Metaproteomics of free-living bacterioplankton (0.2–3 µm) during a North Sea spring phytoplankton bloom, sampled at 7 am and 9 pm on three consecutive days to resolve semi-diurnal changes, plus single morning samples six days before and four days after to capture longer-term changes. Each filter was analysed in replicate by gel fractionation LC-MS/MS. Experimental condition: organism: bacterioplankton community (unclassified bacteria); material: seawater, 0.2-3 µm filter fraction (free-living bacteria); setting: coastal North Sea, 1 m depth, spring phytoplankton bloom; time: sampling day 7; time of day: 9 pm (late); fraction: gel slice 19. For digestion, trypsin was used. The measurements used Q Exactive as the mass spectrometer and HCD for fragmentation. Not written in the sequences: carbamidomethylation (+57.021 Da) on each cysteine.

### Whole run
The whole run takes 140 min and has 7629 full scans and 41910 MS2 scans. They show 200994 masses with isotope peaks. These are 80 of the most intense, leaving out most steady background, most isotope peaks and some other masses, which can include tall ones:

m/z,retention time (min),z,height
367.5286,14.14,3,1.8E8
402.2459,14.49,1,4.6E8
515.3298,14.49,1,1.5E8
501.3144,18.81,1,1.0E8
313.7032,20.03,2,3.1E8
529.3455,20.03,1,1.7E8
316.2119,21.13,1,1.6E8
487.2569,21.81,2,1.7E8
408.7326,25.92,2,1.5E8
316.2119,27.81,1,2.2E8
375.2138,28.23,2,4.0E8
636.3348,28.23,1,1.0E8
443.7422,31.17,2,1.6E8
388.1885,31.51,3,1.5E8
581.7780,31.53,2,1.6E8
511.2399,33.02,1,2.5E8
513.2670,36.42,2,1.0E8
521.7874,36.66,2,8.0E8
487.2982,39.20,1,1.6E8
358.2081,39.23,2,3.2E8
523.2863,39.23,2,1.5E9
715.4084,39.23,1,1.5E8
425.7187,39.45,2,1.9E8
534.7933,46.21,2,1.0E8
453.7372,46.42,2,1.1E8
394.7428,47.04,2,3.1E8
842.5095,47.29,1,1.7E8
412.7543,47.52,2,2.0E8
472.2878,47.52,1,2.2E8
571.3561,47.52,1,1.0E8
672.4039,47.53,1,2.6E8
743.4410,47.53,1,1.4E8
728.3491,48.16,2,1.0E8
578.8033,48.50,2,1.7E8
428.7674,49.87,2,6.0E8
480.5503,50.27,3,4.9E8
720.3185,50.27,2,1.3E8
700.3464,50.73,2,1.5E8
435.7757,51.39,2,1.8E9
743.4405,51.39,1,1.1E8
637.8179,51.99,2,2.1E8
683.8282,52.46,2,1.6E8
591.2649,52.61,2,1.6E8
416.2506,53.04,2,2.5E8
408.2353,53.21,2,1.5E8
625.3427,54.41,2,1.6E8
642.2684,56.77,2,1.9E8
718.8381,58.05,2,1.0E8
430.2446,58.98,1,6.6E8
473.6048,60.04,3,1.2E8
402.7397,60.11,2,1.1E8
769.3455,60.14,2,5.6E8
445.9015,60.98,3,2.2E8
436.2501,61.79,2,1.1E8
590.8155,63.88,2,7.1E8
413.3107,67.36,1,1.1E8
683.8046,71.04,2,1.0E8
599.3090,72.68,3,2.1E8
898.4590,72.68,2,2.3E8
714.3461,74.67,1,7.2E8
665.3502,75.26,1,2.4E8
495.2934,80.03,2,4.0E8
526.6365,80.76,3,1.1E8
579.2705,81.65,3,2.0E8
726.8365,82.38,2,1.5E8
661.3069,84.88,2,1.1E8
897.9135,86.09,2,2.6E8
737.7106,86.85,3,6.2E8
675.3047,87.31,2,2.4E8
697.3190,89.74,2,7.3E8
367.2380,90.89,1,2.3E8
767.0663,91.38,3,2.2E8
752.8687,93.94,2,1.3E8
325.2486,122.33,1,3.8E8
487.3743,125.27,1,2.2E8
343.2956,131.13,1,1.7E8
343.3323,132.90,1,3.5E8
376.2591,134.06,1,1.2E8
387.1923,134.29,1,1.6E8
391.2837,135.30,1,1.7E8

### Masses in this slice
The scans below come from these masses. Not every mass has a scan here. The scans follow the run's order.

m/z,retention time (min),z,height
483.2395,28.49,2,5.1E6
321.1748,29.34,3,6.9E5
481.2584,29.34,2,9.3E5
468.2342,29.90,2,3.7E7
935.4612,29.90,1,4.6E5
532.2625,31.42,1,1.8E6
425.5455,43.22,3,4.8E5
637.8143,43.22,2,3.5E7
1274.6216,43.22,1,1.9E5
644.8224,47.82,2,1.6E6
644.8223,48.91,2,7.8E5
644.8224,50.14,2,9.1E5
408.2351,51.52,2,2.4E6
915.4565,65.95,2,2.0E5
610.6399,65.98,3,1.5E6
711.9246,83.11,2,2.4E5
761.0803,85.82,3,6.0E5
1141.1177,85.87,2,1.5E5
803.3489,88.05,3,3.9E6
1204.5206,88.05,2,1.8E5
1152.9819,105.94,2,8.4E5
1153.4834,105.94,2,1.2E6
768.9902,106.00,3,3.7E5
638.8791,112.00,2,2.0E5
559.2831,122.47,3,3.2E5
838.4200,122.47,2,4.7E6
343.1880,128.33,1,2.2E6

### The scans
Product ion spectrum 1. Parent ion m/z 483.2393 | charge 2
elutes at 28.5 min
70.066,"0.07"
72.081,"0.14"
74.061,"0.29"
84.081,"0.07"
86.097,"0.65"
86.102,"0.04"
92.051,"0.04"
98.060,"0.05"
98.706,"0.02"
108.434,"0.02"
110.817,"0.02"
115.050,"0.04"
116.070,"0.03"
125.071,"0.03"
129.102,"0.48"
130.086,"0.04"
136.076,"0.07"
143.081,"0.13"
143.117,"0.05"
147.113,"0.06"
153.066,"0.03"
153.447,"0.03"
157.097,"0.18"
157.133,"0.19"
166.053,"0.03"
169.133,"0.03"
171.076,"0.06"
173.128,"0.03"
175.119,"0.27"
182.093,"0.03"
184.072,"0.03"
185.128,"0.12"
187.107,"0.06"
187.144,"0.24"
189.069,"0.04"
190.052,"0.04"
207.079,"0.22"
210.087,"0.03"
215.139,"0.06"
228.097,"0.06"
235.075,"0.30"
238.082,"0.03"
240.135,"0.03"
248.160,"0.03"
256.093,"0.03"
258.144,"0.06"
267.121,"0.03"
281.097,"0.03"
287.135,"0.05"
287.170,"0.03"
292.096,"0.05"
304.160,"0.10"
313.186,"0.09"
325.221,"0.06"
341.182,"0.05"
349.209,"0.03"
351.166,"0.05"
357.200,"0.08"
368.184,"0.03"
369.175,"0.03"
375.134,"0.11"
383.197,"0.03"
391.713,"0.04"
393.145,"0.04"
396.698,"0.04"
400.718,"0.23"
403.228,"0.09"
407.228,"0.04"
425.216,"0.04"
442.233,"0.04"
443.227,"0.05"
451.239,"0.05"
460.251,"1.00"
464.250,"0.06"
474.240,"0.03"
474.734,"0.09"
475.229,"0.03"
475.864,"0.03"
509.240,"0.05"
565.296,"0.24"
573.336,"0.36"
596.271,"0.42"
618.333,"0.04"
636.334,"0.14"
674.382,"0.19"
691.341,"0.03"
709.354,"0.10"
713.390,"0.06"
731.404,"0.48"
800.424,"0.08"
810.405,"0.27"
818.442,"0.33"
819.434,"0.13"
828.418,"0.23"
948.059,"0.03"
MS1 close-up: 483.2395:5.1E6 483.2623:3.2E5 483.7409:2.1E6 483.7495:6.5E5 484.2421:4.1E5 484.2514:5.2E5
Sequences that fit: none found

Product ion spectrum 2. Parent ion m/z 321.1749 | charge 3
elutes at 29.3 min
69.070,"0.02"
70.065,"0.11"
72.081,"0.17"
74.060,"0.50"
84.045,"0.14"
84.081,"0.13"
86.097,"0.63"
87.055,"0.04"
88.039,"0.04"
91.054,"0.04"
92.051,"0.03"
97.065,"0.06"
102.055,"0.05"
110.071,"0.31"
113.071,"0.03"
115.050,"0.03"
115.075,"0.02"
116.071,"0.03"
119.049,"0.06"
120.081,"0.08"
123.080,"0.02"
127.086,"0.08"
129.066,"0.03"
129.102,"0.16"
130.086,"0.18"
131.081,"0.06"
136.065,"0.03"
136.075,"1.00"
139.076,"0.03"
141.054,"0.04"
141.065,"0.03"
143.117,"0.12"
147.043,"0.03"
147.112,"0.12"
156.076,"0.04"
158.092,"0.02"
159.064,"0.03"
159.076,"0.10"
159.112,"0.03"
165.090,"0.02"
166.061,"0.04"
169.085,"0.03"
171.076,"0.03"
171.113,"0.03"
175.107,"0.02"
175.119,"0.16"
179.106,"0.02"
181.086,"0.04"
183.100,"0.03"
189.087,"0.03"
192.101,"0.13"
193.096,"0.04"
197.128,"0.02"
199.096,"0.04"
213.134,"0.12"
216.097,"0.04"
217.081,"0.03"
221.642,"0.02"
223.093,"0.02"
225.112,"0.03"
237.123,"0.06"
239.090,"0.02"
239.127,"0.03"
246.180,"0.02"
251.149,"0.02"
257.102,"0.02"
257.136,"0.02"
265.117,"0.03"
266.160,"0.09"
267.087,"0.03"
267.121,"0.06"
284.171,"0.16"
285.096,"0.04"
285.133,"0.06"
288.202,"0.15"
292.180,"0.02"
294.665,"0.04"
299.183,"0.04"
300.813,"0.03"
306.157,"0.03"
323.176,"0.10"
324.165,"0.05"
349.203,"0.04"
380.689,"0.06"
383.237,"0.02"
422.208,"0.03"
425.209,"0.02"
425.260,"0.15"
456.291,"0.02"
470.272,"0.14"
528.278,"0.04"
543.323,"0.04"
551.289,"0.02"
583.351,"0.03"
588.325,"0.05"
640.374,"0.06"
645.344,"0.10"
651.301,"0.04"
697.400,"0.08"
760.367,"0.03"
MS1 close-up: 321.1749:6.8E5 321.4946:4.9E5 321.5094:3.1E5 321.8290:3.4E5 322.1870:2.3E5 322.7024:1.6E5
Sequences that fit:
- YTGGLSVHK	confident, 99%
Fragment matches: y1 at 147.112, y1^2 at 74.060, y2 at 284.171, y3 at 383.237, y4 at 470.272, y5 at 583.351, y5^2 at 292.180, y6 at 640.374, y7 at 697.400, y7^2 at 349.203, b2 at 265.117, y1-H2O at 129.102, y1-NH3 at 130.086, y2-H2O at 266.160, a2 at 237.123, internal GG-CO at 87.055, internal GG at 115.050, internal TG-CO at 131.081, internal TG-H2O at 141.065, internal GL-CO at 143.117, internal TG at 159.076, internal GL at 171.113, internal TGG at 216.097, internal SVH-H2O at 306.157, internal SVH at 324.165, immonium V at 72.081, immonium K-NH3 at 84.081, immonium L/I at 86.097, immonium H at 110.071, immonium Y at 136.075

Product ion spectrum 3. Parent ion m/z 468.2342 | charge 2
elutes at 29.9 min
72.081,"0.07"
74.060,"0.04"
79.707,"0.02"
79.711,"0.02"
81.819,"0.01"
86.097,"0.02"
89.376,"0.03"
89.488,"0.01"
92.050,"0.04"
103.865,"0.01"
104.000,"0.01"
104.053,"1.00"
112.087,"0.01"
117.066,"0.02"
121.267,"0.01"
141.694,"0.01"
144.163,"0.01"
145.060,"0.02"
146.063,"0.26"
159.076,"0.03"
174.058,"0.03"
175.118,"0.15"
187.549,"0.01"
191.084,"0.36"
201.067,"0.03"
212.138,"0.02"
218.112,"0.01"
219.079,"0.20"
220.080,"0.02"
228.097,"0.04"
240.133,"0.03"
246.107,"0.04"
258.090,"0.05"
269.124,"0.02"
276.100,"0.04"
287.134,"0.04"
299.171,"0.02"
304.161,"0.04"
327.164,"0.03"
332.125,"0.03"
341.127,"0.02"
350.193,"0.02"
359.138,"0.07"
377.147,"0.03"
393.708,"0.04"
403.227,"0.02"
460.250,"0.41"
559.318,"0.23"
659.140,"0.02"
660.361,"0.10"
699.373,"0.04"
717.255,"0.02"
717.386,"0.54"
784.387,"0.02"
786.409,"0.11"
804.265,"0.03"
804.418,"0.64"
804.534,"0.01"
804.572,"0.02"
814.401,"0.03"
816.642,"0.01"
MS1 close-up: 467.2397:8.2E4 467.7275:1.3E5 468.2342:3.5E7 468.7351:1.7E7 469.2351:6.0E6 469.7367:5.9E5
Sequences that fit:
- MSGTVGVER	confident, 99%
Fragment matches: y1 at 175.118, y2 at 304.161, y3 at 403.227, y4 at 460.250, y5 at 559.318, y6 at 660.361, y7 at 717.386, y8 at 804.418, b2 at 219.079, b3 at 276.100, b4 at 377.147, y2-NH3 at 287.134, y7-H2O at 699.373, y7-H2O^2 at 350.193, y8-H2O at 786.409, y8-H2O^2 at 393.708, b2-H2O at 201.067, b3-H2O at 258.090, b4-H2O at 359.138, a2 at 191.084, internal SG-CO at 117.066, internal SG at 145.060, internal GT at 159.076, internal SGT-H2O at 228.097, internal SGT at 246.107, immonium V at 72.081, immonium T at 74.060, immonium M at 104.053, immonium R-NH3 at 112.087, b2 M+1 at 220.080

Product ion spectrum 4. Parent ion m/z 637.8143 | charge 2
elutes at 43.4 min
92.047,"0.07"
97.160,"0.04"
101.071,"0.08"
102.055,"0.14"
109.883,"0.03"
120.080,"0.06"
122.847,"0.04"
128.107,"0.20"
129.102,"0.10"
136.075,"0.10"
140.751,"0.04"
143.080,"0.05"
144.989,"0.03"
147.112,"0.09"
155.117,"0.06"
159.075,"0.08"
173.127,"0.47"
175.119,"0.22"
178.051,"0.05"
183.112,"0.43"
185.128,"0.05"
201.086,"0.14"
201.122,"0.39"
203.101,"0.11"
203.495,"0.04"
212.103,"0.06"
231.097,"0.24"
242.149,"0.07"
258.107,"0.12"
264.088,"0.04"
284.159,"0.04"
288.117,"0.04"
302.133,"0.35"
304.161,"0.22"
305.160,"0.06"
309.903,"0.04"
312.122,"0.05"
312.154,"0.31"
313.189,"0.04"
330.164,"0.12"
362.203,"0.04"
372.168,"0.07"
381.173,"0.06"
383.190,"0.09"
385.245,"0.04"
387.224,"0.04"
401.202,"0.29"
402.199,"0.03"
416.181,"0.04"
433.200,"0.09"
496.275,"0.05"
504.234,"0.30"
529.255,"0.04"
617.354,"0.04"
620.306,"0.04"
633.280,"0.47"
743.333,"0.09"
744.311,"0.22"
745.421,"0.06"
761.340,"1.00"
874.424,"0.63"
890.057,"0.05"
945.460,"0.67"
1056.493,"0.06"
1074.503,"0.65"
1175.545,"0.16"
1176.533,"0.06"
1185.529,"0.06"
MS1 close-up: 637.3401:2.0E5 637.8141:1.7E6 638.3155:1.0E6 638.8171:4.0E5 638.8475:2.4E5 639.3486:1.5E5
Sequences that fit:
- VTEAIQEAEER	confident, 99%
Fragment matches: y1 at 175.119, y2 at 304.161, y3 at 433.200, y4 at 504.234, y5 at 633.280, y6 at 761.340, y6^2 at 381.173, y7 at 874.424, y8 at 945.460, y9 at 1074.503, y10 at 1175.545, b2 at 201.122, b3 at 330.164, b4 at 401.202, y6-H2O at 743.333, y6-NH3 at 744.311, y6-H2O^2 at 372.168, y9-H2O at 1056.493, b2-H2O at 183.112, b3-H2O at 312.154, b4-H2O at 383.190, b5-H2O at 496.275, a2 at 173.127, internal AI at 185.128, internal EA at 201.086, internal TE-CO at 203.101, internal TE at 231.097, internal IQ at 242.149, internal QE at 258.107, internal TEA at 302.133, immonium Q at 101.071, immonium E at 102.055

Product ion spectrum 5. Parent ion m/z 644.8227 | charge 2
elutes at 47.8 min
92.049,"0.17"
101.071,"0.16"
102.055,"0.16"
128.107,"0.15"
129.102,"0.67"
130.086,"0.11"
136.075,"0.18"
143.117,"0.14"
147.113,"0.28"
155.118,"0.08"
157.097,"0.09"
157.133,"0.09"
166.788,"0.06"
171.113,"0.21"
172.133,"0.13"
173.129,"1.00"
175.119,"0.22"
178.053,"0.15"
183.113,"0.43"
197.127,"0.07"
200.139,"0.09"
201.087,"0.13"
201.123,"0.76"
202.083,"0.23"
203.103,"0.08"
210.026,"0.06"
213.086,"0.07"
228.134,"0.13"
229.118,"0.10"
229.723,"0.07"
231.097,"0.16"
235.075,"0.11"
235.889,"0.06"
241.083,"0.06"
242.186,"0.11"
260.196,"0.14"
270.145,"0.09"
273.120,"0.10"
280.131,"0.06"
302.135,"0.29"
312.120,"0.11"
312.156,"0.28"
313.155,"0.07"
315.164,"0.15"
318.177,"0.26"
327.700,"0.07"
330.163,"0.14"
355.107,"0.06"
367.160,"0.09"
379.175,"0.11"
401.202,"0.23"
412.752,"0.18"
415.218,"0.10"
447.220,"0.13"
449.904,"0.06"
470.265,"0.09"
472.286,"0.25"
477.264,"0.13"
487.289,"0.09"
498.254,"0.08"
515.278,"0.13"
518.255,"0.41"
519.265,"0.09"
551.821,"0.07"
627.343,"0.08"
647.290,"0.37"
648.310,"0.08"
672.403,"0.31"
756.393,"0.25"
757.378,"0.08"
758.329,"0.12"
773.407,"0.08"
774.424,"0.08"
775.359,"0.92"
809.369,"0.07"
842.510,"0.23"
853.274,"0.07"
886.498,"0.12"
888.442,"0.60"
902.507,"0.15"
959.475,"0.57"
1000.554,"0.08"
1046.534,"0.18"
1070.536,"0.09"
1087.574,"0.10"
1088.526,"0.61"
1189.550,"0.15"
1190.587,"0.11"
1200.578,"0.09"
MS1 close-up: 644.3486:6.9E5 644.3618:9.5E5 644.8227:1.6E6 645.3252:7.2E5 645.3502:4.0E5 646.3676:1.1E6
Against scan 4, this peptide measures about 14.02 Da heavier. The peaks in common include that scan's b2, b3, b4 and y1. Moved by the same mass: that scan's y2 to 318.177, y3 to 447.220, y4 to 518.255, y6 to 775.359, y7 to 888.442.
Sequences that fit:
- VTEAIQEAEE(me)R	probable, 85%
Fragment matches: y1 at 175.119, y2 at 318.177, y3 at 447.220, y4 at 518.255, y6 at 775.359, y7 at 888.442, y8 at 959.475, y9 at 1088.526, b2 at 201.123, b3 at 330.163, b4 at 401.202, y6-NH3 at 758.329, y6-H2O^2 at 379.175, b2-H2O at 183.113, b3-H2O at 312.156, a2 at 173.129, internal EA at 201.087, internal TE-CO at 203.103, internal TE-H2O at 213.086, internal TE at 231.097, internal TEA at 302.135, internal TEAI at 415.218, immonium Q at 101.071, immonium E at 102.055

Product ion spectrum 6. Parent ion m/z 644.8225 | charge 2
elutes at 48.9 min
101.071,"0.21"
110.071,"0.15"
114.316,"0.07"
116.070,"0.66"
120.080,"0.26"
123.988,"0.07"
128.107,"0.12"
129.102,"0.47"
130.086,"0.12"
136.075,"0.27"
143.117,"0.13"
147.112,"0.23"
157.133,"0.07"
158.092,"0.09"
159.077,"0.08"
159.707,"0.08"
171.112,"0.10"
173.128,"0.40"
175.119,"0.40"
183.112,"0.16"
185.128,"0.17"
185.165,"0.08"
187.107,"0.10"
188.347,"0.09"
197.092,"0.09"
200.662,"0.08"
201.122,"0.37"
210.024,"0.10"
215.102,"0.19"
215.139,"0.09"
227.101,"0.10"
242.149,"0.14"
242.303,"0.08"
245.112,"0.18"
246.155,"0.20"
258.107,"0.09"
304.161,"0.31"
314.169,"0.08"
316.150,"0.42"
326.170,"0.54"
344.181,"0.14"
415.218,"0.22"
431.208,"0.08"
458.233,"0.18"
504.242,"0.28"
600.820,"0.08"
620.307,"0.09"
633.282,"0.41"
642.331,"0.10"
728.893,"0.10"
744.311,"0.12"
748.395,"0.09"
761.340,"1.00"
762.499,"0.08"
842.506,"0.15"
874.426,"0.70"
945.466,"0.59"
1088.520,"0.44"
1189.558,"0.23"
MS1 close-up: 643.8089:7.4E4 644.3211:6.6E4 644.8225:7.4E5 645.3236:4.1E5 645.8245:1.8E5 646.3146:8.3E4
The same precursor as scan 5. A modification may sit on another residue here, which would move the fragments between the two sites. Shared peaks include scan 5's b2, y1 and y9.
Sequences that fit:
- VTE(me)AIQEAEER	probable, 90%
Fragment matches: y1 at 175.119, y2 at 304.161, y4 at 504.242, y5 at 633.282, y6 at 761.340, y7 at 874.426, y8 at 945.466, y9 at 1088.520, y10 at 1189.558, b2 at 201.122, b3 at 344.181, b4 at 415.218, y1-NH3 at 158.092, y6-NH3 at 744.311, b2-H2O at 183.112, b3-H2O at 326.170, a2 at 173.128, internal AI-CO at 157.133, internal AI at 185.128, internal E(me)A-CO at 187.107, internal E(me)A-H2O at 197.092, internal E(me)A at 215.102, internal TE(me)-H2O at 227.101, internal IQ at 242.149, internal TE(me) at 245.112, internal QE at 258.107, internal TE(me)A at 316.150, immonium Q at 101.071

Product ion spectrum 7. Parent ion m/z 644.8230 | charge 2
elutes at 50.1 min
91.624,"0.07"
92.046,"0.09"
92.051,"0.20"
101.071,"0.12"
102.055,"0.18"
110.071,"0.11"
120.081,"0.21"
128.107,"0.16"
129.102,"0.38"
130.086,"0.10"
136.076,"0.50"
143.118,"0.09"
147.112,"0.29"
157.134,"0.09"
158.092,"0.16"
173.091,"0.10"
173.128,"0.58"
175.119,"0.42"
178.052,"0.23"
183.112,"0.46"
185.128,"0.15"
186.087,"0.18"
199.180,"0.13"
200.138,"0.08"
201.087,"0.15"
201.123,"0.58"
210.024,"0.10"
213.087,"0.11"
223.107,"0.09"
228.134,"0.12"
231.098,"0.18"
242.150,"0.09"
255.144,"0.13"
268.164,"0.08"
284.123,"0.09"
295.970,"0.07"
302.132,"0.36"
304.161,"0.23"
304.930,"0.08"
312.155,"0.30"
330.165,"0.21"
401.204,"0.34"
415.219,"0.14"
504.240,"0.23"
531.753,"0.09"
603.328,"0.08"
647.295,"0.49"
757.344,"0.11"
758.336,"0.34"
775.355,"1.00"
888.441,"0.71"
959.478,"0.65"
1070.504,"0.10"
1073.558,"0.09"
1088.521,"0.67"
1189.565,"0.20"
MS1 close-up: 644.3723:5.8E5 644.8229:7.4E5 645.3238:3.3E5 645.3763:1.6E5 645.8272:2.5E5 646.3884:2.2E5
The same precursor as scan 5, but 2 min later. A modification may sit on another residue here, which would move the fragments between the two sites. Shared peaks include scan 5's b2, b3, b4, y1, y6, y7, y8 and y9.
Sequences that fit:
- VTEAIQE(me)AEER	probable, 90%
Fragment matches: y1 at 175.119, y2 at 304.161, y4 at 504.240, y5 at 647.295, y6 at 775.355, y7 at 888.441, y8 at 959.478, y9 at 1088.521, y10 at 1189.565, b2 at 201.123, b3 at 330.165, b4 at 401.204, y1-NH3 at 158.092, y6-H2O at 757.344, y6-NH3 at 758.336, y9-H2O at 1070.504, b2-H2O at 183.112, b3-H2O at 312.155, a2 at 173.128, internal AI-CO at 157.134, internal EA-CO at 173.091, internal AI at 185.128, internal EA at 201.087, internal TE-H2O at 213.087, internal TE at 231.098, internal IQ at 242.150, internal TEA-H2O at 284.123, internal TEA at 302.132, internal TEAI at 415.219, immonium Q at 101.071, immonium E at 102.055

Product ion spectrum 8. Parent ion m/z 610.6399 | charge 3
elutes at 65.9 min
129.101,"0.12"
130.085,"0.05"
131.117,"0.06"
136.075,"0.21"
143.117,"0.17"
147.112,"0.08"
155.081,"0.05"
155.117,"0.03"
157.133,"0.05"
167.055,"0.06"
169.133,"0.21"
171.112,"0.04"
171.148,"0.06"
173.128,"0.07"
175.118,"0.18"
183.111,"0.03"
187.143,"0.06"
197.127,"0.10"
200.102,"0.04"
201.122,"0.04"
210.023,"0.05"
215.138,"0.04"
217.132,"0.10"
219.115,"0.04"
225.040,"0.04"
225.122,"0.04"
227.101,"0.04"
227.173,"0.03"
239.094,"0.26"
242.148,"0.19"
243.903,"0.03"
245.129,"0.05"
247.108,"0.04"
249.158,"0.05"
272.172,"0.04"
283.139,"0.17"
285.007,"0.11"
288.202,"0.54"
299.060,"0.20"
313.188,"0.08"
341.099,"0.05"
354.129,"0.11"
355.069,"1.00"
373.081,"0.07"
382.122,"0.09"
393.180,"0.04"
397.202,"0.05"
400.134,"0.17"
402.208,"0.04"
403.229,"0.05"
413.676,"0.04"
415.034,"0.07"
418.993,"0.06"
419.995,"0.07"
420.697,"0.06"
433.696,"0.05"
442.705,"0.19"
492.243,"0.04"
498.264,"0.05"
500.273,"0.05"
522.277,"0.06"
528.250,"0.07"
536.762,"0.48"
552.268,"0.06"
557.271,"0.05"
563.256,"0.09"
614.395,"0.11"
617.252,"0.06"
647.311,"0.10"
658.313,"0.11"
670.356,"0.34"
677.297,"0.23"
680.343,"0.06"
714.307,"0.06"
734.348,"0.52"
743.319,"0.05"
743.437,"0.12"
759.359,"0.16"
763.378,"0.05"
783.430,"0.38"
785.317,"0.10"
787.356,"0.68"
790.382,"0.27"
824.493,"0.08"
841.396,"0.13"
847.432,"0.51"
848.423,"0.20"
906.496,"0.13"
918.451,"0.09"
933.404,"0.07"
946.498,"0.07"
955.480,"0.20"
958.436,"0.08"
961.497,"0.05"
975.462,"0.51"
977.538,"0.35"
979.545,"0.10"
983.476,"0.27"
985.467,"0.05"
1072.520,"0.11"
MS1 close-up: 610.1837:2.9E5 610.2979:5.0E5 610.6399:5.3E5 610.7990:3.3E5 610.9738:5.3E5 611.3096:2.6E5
Sequences that fit:
- GIDRDTEPVLSM(ox)RPLD	confident, 99%
Fragment matches: y5 at 647.311, y6 at 734.348, y7 at 847.432, y8 at 946.498, y9^2 at 522.277, b2 at 171.112, b5 at 557.271, b6 at 658.313, b7 at 787.356, b8^2 at 442.705, b9 at 983.476, b9^2 at 492.243, y7-CH4SO at 783.430, b8-H2O^2 at 433.696, a2 at 143.117, a7 at 759.359, a9 at 955.480
Another precursor seems to contribute: FPGQLNCDLR [z=2] - y1 at 175.118, b2 at 245.129, y2 at 288.202, y3 at 403.229, y4 at 563.256, y5 at 677.297, y6 at 790.382, y8 at 975.462, y9 at 1072.520

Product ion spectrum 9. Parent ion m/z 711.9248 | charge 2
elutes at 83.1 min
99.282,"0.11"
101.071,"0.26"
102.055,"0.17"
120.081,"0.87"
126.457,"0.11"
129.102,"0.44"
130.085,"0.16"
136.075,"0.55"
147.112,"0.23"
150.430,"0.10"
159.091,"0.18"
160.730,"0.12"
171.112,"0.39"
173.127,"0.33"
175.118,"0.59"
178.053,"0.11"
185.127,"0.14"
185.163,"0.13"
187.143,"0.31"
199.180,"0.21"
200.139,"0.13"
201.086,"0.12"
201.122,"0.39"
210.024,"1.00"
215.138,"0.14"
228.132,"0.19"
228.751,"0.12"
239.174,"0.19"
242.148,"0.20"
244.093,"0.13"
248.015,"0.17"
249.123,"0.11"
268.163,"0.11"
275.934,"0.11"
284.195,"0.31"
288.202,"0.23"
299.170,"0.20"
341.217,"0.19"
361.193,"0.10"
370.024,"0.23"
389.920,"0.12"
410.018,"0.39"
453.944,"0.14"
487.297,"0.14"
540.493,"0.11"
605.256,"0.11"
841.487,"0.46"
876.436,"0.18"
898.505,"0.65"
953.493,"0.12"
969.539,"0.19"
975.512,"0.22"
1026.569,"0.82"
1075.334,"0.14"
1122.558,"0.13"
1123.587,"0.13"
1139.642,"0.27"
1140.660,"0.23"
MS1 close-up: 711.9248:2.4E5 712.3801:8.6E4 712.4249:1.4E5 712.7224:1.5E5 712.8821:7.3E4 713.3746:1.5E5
Sequences that fit:
- VAIIGAGPSGLAQLR	confident, 99%
Fragment matches: y1 at 175.118, y2 at 288.202, y4 at 487.297, y8 at 841.487, y9 at 898.505, y10 at 969.539, y11 at 1026.569, y12 at 1139.642, b2 at 171.112, b3 at 284.195, internal IGA at 242.148, internal IGAG at 299.170, immonium Q at 101.071

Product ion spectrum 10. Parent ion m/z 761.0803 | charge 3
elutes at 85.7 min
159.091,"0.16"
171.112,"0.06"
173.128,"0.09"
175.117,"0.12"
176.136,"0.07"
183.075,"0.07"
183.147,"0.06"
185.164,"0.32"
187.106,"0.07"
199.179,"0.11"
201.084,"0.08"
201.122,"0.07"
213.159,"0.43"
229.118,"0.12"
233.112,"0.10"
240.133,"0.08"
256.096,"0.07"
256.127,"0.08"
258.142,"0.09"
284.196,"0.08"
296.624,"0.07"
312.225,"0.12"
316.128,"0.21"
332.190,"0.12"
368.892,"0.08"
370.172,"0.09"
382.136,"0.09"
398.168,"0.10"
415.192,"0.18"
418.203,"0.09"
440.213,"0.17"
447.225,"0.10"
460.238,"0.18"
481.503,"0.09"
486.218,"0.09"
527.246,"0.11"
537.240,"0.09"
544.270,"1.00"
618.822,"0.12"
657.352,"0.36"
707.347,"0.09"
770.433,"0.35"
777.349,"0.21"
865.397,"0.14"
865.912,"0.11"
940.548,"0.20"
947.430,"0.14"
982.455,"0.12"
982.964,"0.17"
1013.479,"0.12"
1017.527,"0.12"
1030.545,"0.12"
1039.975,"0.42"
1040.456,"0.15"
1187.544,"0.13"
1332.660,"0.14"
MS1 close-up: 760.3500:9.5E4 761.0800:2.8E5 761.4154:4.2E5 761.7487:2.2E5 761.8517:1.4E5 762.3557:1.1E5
Sequences that fit:
- VLVEPAAAETTTASGIIIPDNAK	probable, 90%
Fragment matches: y3 at 332.190, y4 at 447.225, y5 at 544.270, y6 at 657.352, y7 at 770.433, y9 at 940.548, b2 at 213.159, b3 at 312.225, y2-NH3 at 201.122, y5-NH3 at 527.246, a2 at 185.164, internal PAA at 240.133, internal SGI at 258.142, internal GII at 284.196, internal PDNA at 398.168, internal IPDN at 440.213

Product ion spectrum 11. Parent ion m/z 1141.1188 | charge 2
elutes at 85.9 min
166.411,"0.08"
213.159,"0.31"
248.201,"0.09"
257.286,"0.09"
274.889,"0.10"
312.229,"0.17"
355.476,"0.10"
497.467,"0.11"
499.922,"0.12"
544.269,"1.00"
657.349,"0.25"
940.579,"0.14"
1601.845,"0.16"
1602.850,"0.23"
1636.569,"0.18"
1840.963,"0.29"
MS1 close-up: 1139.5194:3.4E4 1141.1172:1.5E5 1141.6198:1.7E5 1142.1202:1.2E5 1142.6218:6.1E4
The same neutral mass as scan 10, in a different charge state and at about the same time. Recurring here: that scan's b2, b3, y5 and y6.
Sequences that fit:
- VLVEPAAAETTTASGIIIPDNAK	probable, 90%
Fragment matches: y5 at 544.269, y6 at 657.349, y16 at 1601.845, y19 at 1840.963, b2 at 213.159, b3 at 312.229, y16 M+1 at 1602.850

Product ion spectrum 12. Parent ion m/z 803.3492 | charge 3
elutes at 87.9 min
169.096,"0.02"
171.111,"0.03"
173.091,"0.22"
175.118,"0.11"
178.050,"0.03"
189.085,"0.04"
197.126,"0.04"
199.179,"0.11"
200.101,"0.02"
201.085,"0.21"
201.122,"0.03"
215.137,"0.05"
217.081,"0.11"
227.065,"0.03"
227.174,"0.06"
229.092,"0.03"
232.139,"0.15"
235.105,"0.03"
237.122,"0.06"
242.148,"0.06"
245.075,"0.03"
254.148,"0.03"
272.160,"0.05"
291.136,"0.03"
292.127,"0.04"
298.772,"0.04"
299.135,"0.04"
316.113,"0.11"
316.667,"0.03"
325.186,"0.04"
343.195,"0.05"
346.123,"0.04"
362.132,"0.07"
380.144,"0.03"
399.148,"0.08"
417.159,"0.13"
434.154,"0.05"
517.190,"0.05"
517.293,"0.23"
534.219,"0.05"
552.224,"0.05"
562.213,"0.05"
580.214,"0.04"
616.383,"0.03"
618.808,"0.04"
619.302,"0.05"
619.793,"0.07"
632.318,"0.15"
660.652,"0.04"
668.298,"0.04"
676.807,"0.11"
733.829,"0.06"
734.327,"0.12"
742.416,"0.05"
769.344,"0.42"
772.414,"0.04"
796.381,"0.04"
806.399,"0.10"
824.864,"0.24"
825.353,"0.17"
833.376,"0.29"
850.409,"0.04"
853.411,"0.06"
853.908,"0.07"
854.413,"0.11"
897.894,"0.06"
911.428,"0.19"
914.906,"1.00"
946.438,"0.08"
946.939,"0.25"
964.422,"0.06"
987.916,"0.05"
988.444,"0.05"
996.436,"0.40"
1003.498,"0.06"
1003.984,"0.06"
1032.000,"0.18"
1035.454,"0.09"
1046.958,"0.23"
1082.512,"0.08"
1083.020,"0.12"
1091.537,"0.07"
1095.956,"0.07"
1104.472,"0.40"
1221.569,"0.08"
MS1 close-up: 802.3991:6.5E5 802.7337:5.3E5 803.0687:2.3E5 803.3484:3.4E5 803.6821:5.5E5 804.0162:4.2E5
Sequences that fit:
- AEDTYYQANNWAAYDDWRR	confident, 99%
Fragment matches: y1 at 175.118, y3 at 517.293, y4 at 632.318, y4^2 at 316.667, y9^2 at 619.793, y10^2 at 676.807, y11^2 at 733.829, y12^2 at 769.344, y13^2 at 833.376, y14^2 at 914.906, y15^2 at 996.436, y16^2 at 1046.958, y17^2 at 1104.472, b2 at 201.085, b3 at 316.113, b4 at 417.159, b5 at 580.214, y7-NH3 at 964.422, y8-NH3 at 1035.454, y10-NH3^2 at 668.298, y13-NH3^2 at 824.864, y15-NH3^2 at 987.916, y17-NH3^2 at 1095.956, b4-H2O at 399.148, b5-H2O at 562.213, a2 at 173.091, a5 at 552.224, internal DT-CO at 189.085, internal QA at 200.101, internal DT at 217.081, internal ED-H2O at 227.065, internal NN at 229.092, internal AY at 235.105, internal ED at 245.075, internal YQ at 292.127, internal EDT at 346.123, internal DTY-H2O at 362.132, internal DTY at 380.144

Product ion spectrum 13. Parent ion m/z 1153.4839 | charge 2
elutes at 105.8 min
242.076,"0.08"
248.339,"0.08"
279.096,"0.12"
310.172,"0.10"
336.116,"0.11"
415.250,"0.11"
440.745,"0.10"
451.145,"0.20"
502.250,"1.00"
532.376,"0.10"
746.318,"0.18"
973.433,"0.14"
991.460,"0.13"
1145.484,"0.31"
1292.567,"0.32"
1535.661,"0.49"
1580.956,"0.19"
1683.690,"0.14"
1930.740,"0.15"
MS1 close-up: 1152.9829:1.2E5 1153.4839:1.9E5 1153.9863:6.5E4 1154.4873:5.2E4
Sequences that fit:
- YDGDYGVGWFGDNIEDPEEK isolated at M+1	probable, 90%
Fragment matches: y4 at 502.250, y6 at 746.318, y10 at 1145.484, y11 at 1292.567, y13 at 1535.661, b2 at 279.096, b3 at 336.116, b4 at 451.145

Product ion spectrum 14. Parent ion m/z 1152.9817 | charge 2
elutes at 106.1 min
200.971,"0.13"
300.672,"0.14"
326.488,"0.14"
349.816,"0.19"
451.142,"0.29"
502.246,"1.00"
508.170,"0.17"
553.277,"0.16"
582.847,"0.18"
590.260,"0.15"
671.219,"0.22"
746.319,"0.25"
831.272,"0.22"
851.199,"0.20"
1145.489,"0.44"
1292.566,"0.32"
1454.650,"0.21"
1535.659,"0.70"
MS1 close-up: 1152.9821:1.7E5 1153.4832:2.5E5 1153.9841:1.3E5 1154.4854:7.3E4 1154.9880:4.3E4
Sequences that fit:
- YDGDYGVGWFGDNIEDPEEK	probable, 90%
Fragment matches: y4 at 502.246, y6 at 746.319, y10 at 1145.489, y11 at 1292.566, y13 at 1535.659, b4 at 451.142, b6 at 671.219

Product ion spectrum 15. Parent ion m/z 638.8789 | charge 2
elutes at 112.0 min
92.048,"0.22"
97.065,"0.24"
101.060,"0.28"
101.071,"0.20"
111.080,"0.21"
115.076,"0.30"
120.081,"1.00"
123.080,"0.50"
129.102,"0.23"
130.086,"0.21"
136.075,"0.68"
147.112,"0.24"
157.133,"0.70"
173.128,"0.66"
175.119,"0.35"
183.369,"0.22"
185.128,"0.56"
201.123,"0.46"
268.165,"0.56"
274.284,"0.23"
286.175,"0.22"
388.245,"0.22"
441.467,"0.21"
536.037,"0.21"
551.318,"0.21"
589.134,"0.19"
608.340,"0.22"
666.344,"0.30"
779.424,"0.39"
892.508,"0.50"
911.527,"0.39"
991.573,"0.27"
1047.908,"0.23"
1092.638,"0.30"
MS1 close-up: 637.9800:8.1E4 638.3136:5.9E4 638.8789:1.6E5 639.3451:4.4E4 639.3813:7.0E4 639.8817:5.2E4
Sequences that fit:
- ALTVLLDYLQK	confident, 99%
Fragment matches: y1 at 147.112, y4 at 551.318, y5 at 666.344, y6 at 779.424, y7 at 892.508, y8 at 991.573, y9 at 1092.638, b2 at 185.128, b3 at 286.175, y1-H2O at 129.102, y1-NH3 at 130.086, b3-H2O at 268.165, a2 at 157.133, internal TV-CO at 173.128, internal TV at 201.123, immonium Q at 101.071, immonium Y at 136.075

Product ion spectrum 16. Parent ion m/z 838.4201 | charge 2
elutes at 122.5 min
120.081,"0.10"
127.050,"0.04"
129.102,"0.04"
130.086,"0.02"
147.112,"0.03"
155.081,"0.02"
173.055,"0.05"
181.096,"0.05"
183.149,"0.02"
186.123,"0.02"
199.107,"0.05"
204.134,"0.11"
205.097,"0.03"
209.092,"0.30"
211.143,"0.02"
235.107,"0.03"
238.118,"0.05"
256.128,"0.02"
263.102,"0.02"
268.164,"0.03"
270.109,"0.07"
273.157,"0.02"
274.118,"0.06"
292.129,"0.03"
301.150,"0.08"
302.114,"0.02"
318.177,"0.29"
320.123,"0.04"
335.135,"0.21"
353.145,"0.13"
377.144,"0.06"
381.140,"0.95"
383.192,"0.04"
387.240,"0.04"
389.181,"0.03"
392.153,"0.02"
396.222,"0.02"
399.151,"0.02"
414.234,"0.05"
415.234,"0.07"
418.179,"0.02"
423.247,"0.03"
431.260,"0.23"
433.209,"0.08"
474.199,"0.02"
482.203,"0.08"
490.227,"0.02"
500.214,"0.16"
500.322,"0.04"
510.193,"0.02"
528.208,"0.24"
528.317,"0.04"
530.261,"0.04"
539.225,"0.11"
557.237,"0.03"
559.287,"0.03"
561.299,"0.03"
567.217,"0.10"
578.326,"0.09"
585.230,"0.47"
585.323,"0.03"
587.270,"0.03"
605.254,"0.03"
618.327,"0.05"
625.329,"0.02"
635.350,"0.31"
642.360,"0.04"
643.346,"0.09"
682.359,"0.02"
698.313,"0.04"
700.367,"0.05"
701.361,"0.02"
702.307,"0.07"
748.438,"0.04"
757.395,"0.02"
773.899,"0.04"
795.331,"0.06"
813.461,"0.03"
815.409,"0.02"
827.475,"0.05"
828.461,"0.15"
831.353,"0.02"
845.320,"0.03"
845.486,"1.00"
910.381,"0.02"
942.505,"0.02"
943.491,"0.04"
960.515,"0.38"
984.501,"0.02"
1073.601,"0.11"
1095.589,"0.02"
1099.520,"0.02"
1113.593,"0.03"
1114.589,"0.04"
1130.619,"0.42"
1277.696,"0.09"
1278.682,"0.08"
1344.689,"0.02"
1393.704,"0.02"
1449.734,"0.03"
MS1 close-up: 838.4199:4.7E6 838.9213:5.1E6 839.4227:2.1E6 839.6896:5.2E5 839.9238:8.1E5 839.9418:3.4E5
Sequences that fit:
- EPGDFGLDPLGFLNGK	confident, 99%
Fragment matches: y1 at 147.112, y2 at 204.134, y3 at 318.177, y4 at 431.260, y5 at 578.326, y6 at 635.350, y7 at 748.438, y8 at 845.486, y8^2 at 423.247, y9 at 960.515, y10 at 1073.601, y11 at 1130.619, y12 at 1277.696, y14 at 1449.734, y15^2 at 773.899, b4 at 399.151, b8 at 831.353, y1-H2O at 129.102, y1-NH3 at 130.086, y2-H2O at 186.123, y3-NH3 at 301.150, y4-NH3 at 414.234, y5-NH3 at 561.299, y6-NH3 at 618.327, y8-NH3 at 828.461, y9-H2O at 942.505, y9-NH3 at 943.491, y11-NH3 at 1113.593, b2-H2O at 209.092, b4-H2O at 381.140, b5-H2O at 528.208, b6-H2O at 585.230, b7-H2O at 698.313, a2 at 199.107, a3 at 256.128, internal PG at 155.081, internal GD at 173.055, internal PL-CO at 183.149, internal FG at 205.097, internal PL at 211.143, internal DF-CO at 235.107, internal DF at 263.102, internal PLG at 268.164, internal PGD at 270.109, internal GDF at 320.123, internal GDFG at 377.144, internal GLDP at 383.192, internal PLGF at 415.234, internal DFGL at 433.209, internal PGDFG at 474.199, internal PLGFL at 528.317, internal PLGFLN at 642.360, immonium F at 120.081, y11-NH3 M+1 at 1114.589

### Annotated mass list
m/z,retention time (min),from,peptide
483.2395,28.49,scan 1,unlabelled
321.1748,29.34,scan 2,YTGGLSVHK
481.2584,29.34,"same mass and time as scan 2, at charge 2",YTGGLSVHK
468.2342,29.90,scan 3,MSGTVGVER
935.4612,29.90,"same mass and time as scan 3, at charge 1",MSGTVGVER
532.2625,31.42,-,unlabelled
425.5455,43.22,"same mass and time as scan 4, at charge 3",VTEAIQEAEER
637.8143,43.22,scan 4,VTEAIQEAEER
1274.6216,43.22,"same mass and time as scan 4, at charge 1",VTEAIQEAEER
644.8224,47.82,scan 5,VTEAIQEAEE(me)R
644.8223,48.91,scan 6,VTE(me)AIQEAEER
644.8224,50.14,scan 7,VTEAIQE(me)AEER
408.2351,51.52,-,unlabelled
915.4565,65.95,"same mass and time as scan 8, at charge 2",GIDRDTEPVLSM(ox)RPLD
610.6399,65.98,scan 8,GIDRDTEPVLSM(ox)RPLD
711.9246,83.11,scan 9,VAIIGAGPSGLAQLR
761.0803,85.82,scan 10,VLVEPAAAETTTASGIIIPDNAK
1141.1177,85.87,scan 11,VLVEPAAAETTTASGIIIPDNAK
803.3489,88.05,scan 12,AEDTYYQANNWAAYDDWRR
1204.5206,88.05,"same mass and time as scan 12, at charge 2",AEDTYYQANNWAAYDDWRR
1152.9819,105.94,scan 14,YDGDYGVGWFGDNIEDPEEK
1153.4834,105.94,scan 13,YDGDYGVGWFGDNIEDPEEK isolated at M+1
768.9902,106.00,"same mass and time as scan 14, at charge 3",YDGDYGVGWFGDNIEDPEEK
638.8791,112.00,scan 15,ALTVLLDYLQK
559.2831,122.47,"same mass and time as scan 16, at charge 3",EPGDFGLDPLGFLNGK
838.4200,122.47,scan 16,EPGDFGLDPLGFLNGK
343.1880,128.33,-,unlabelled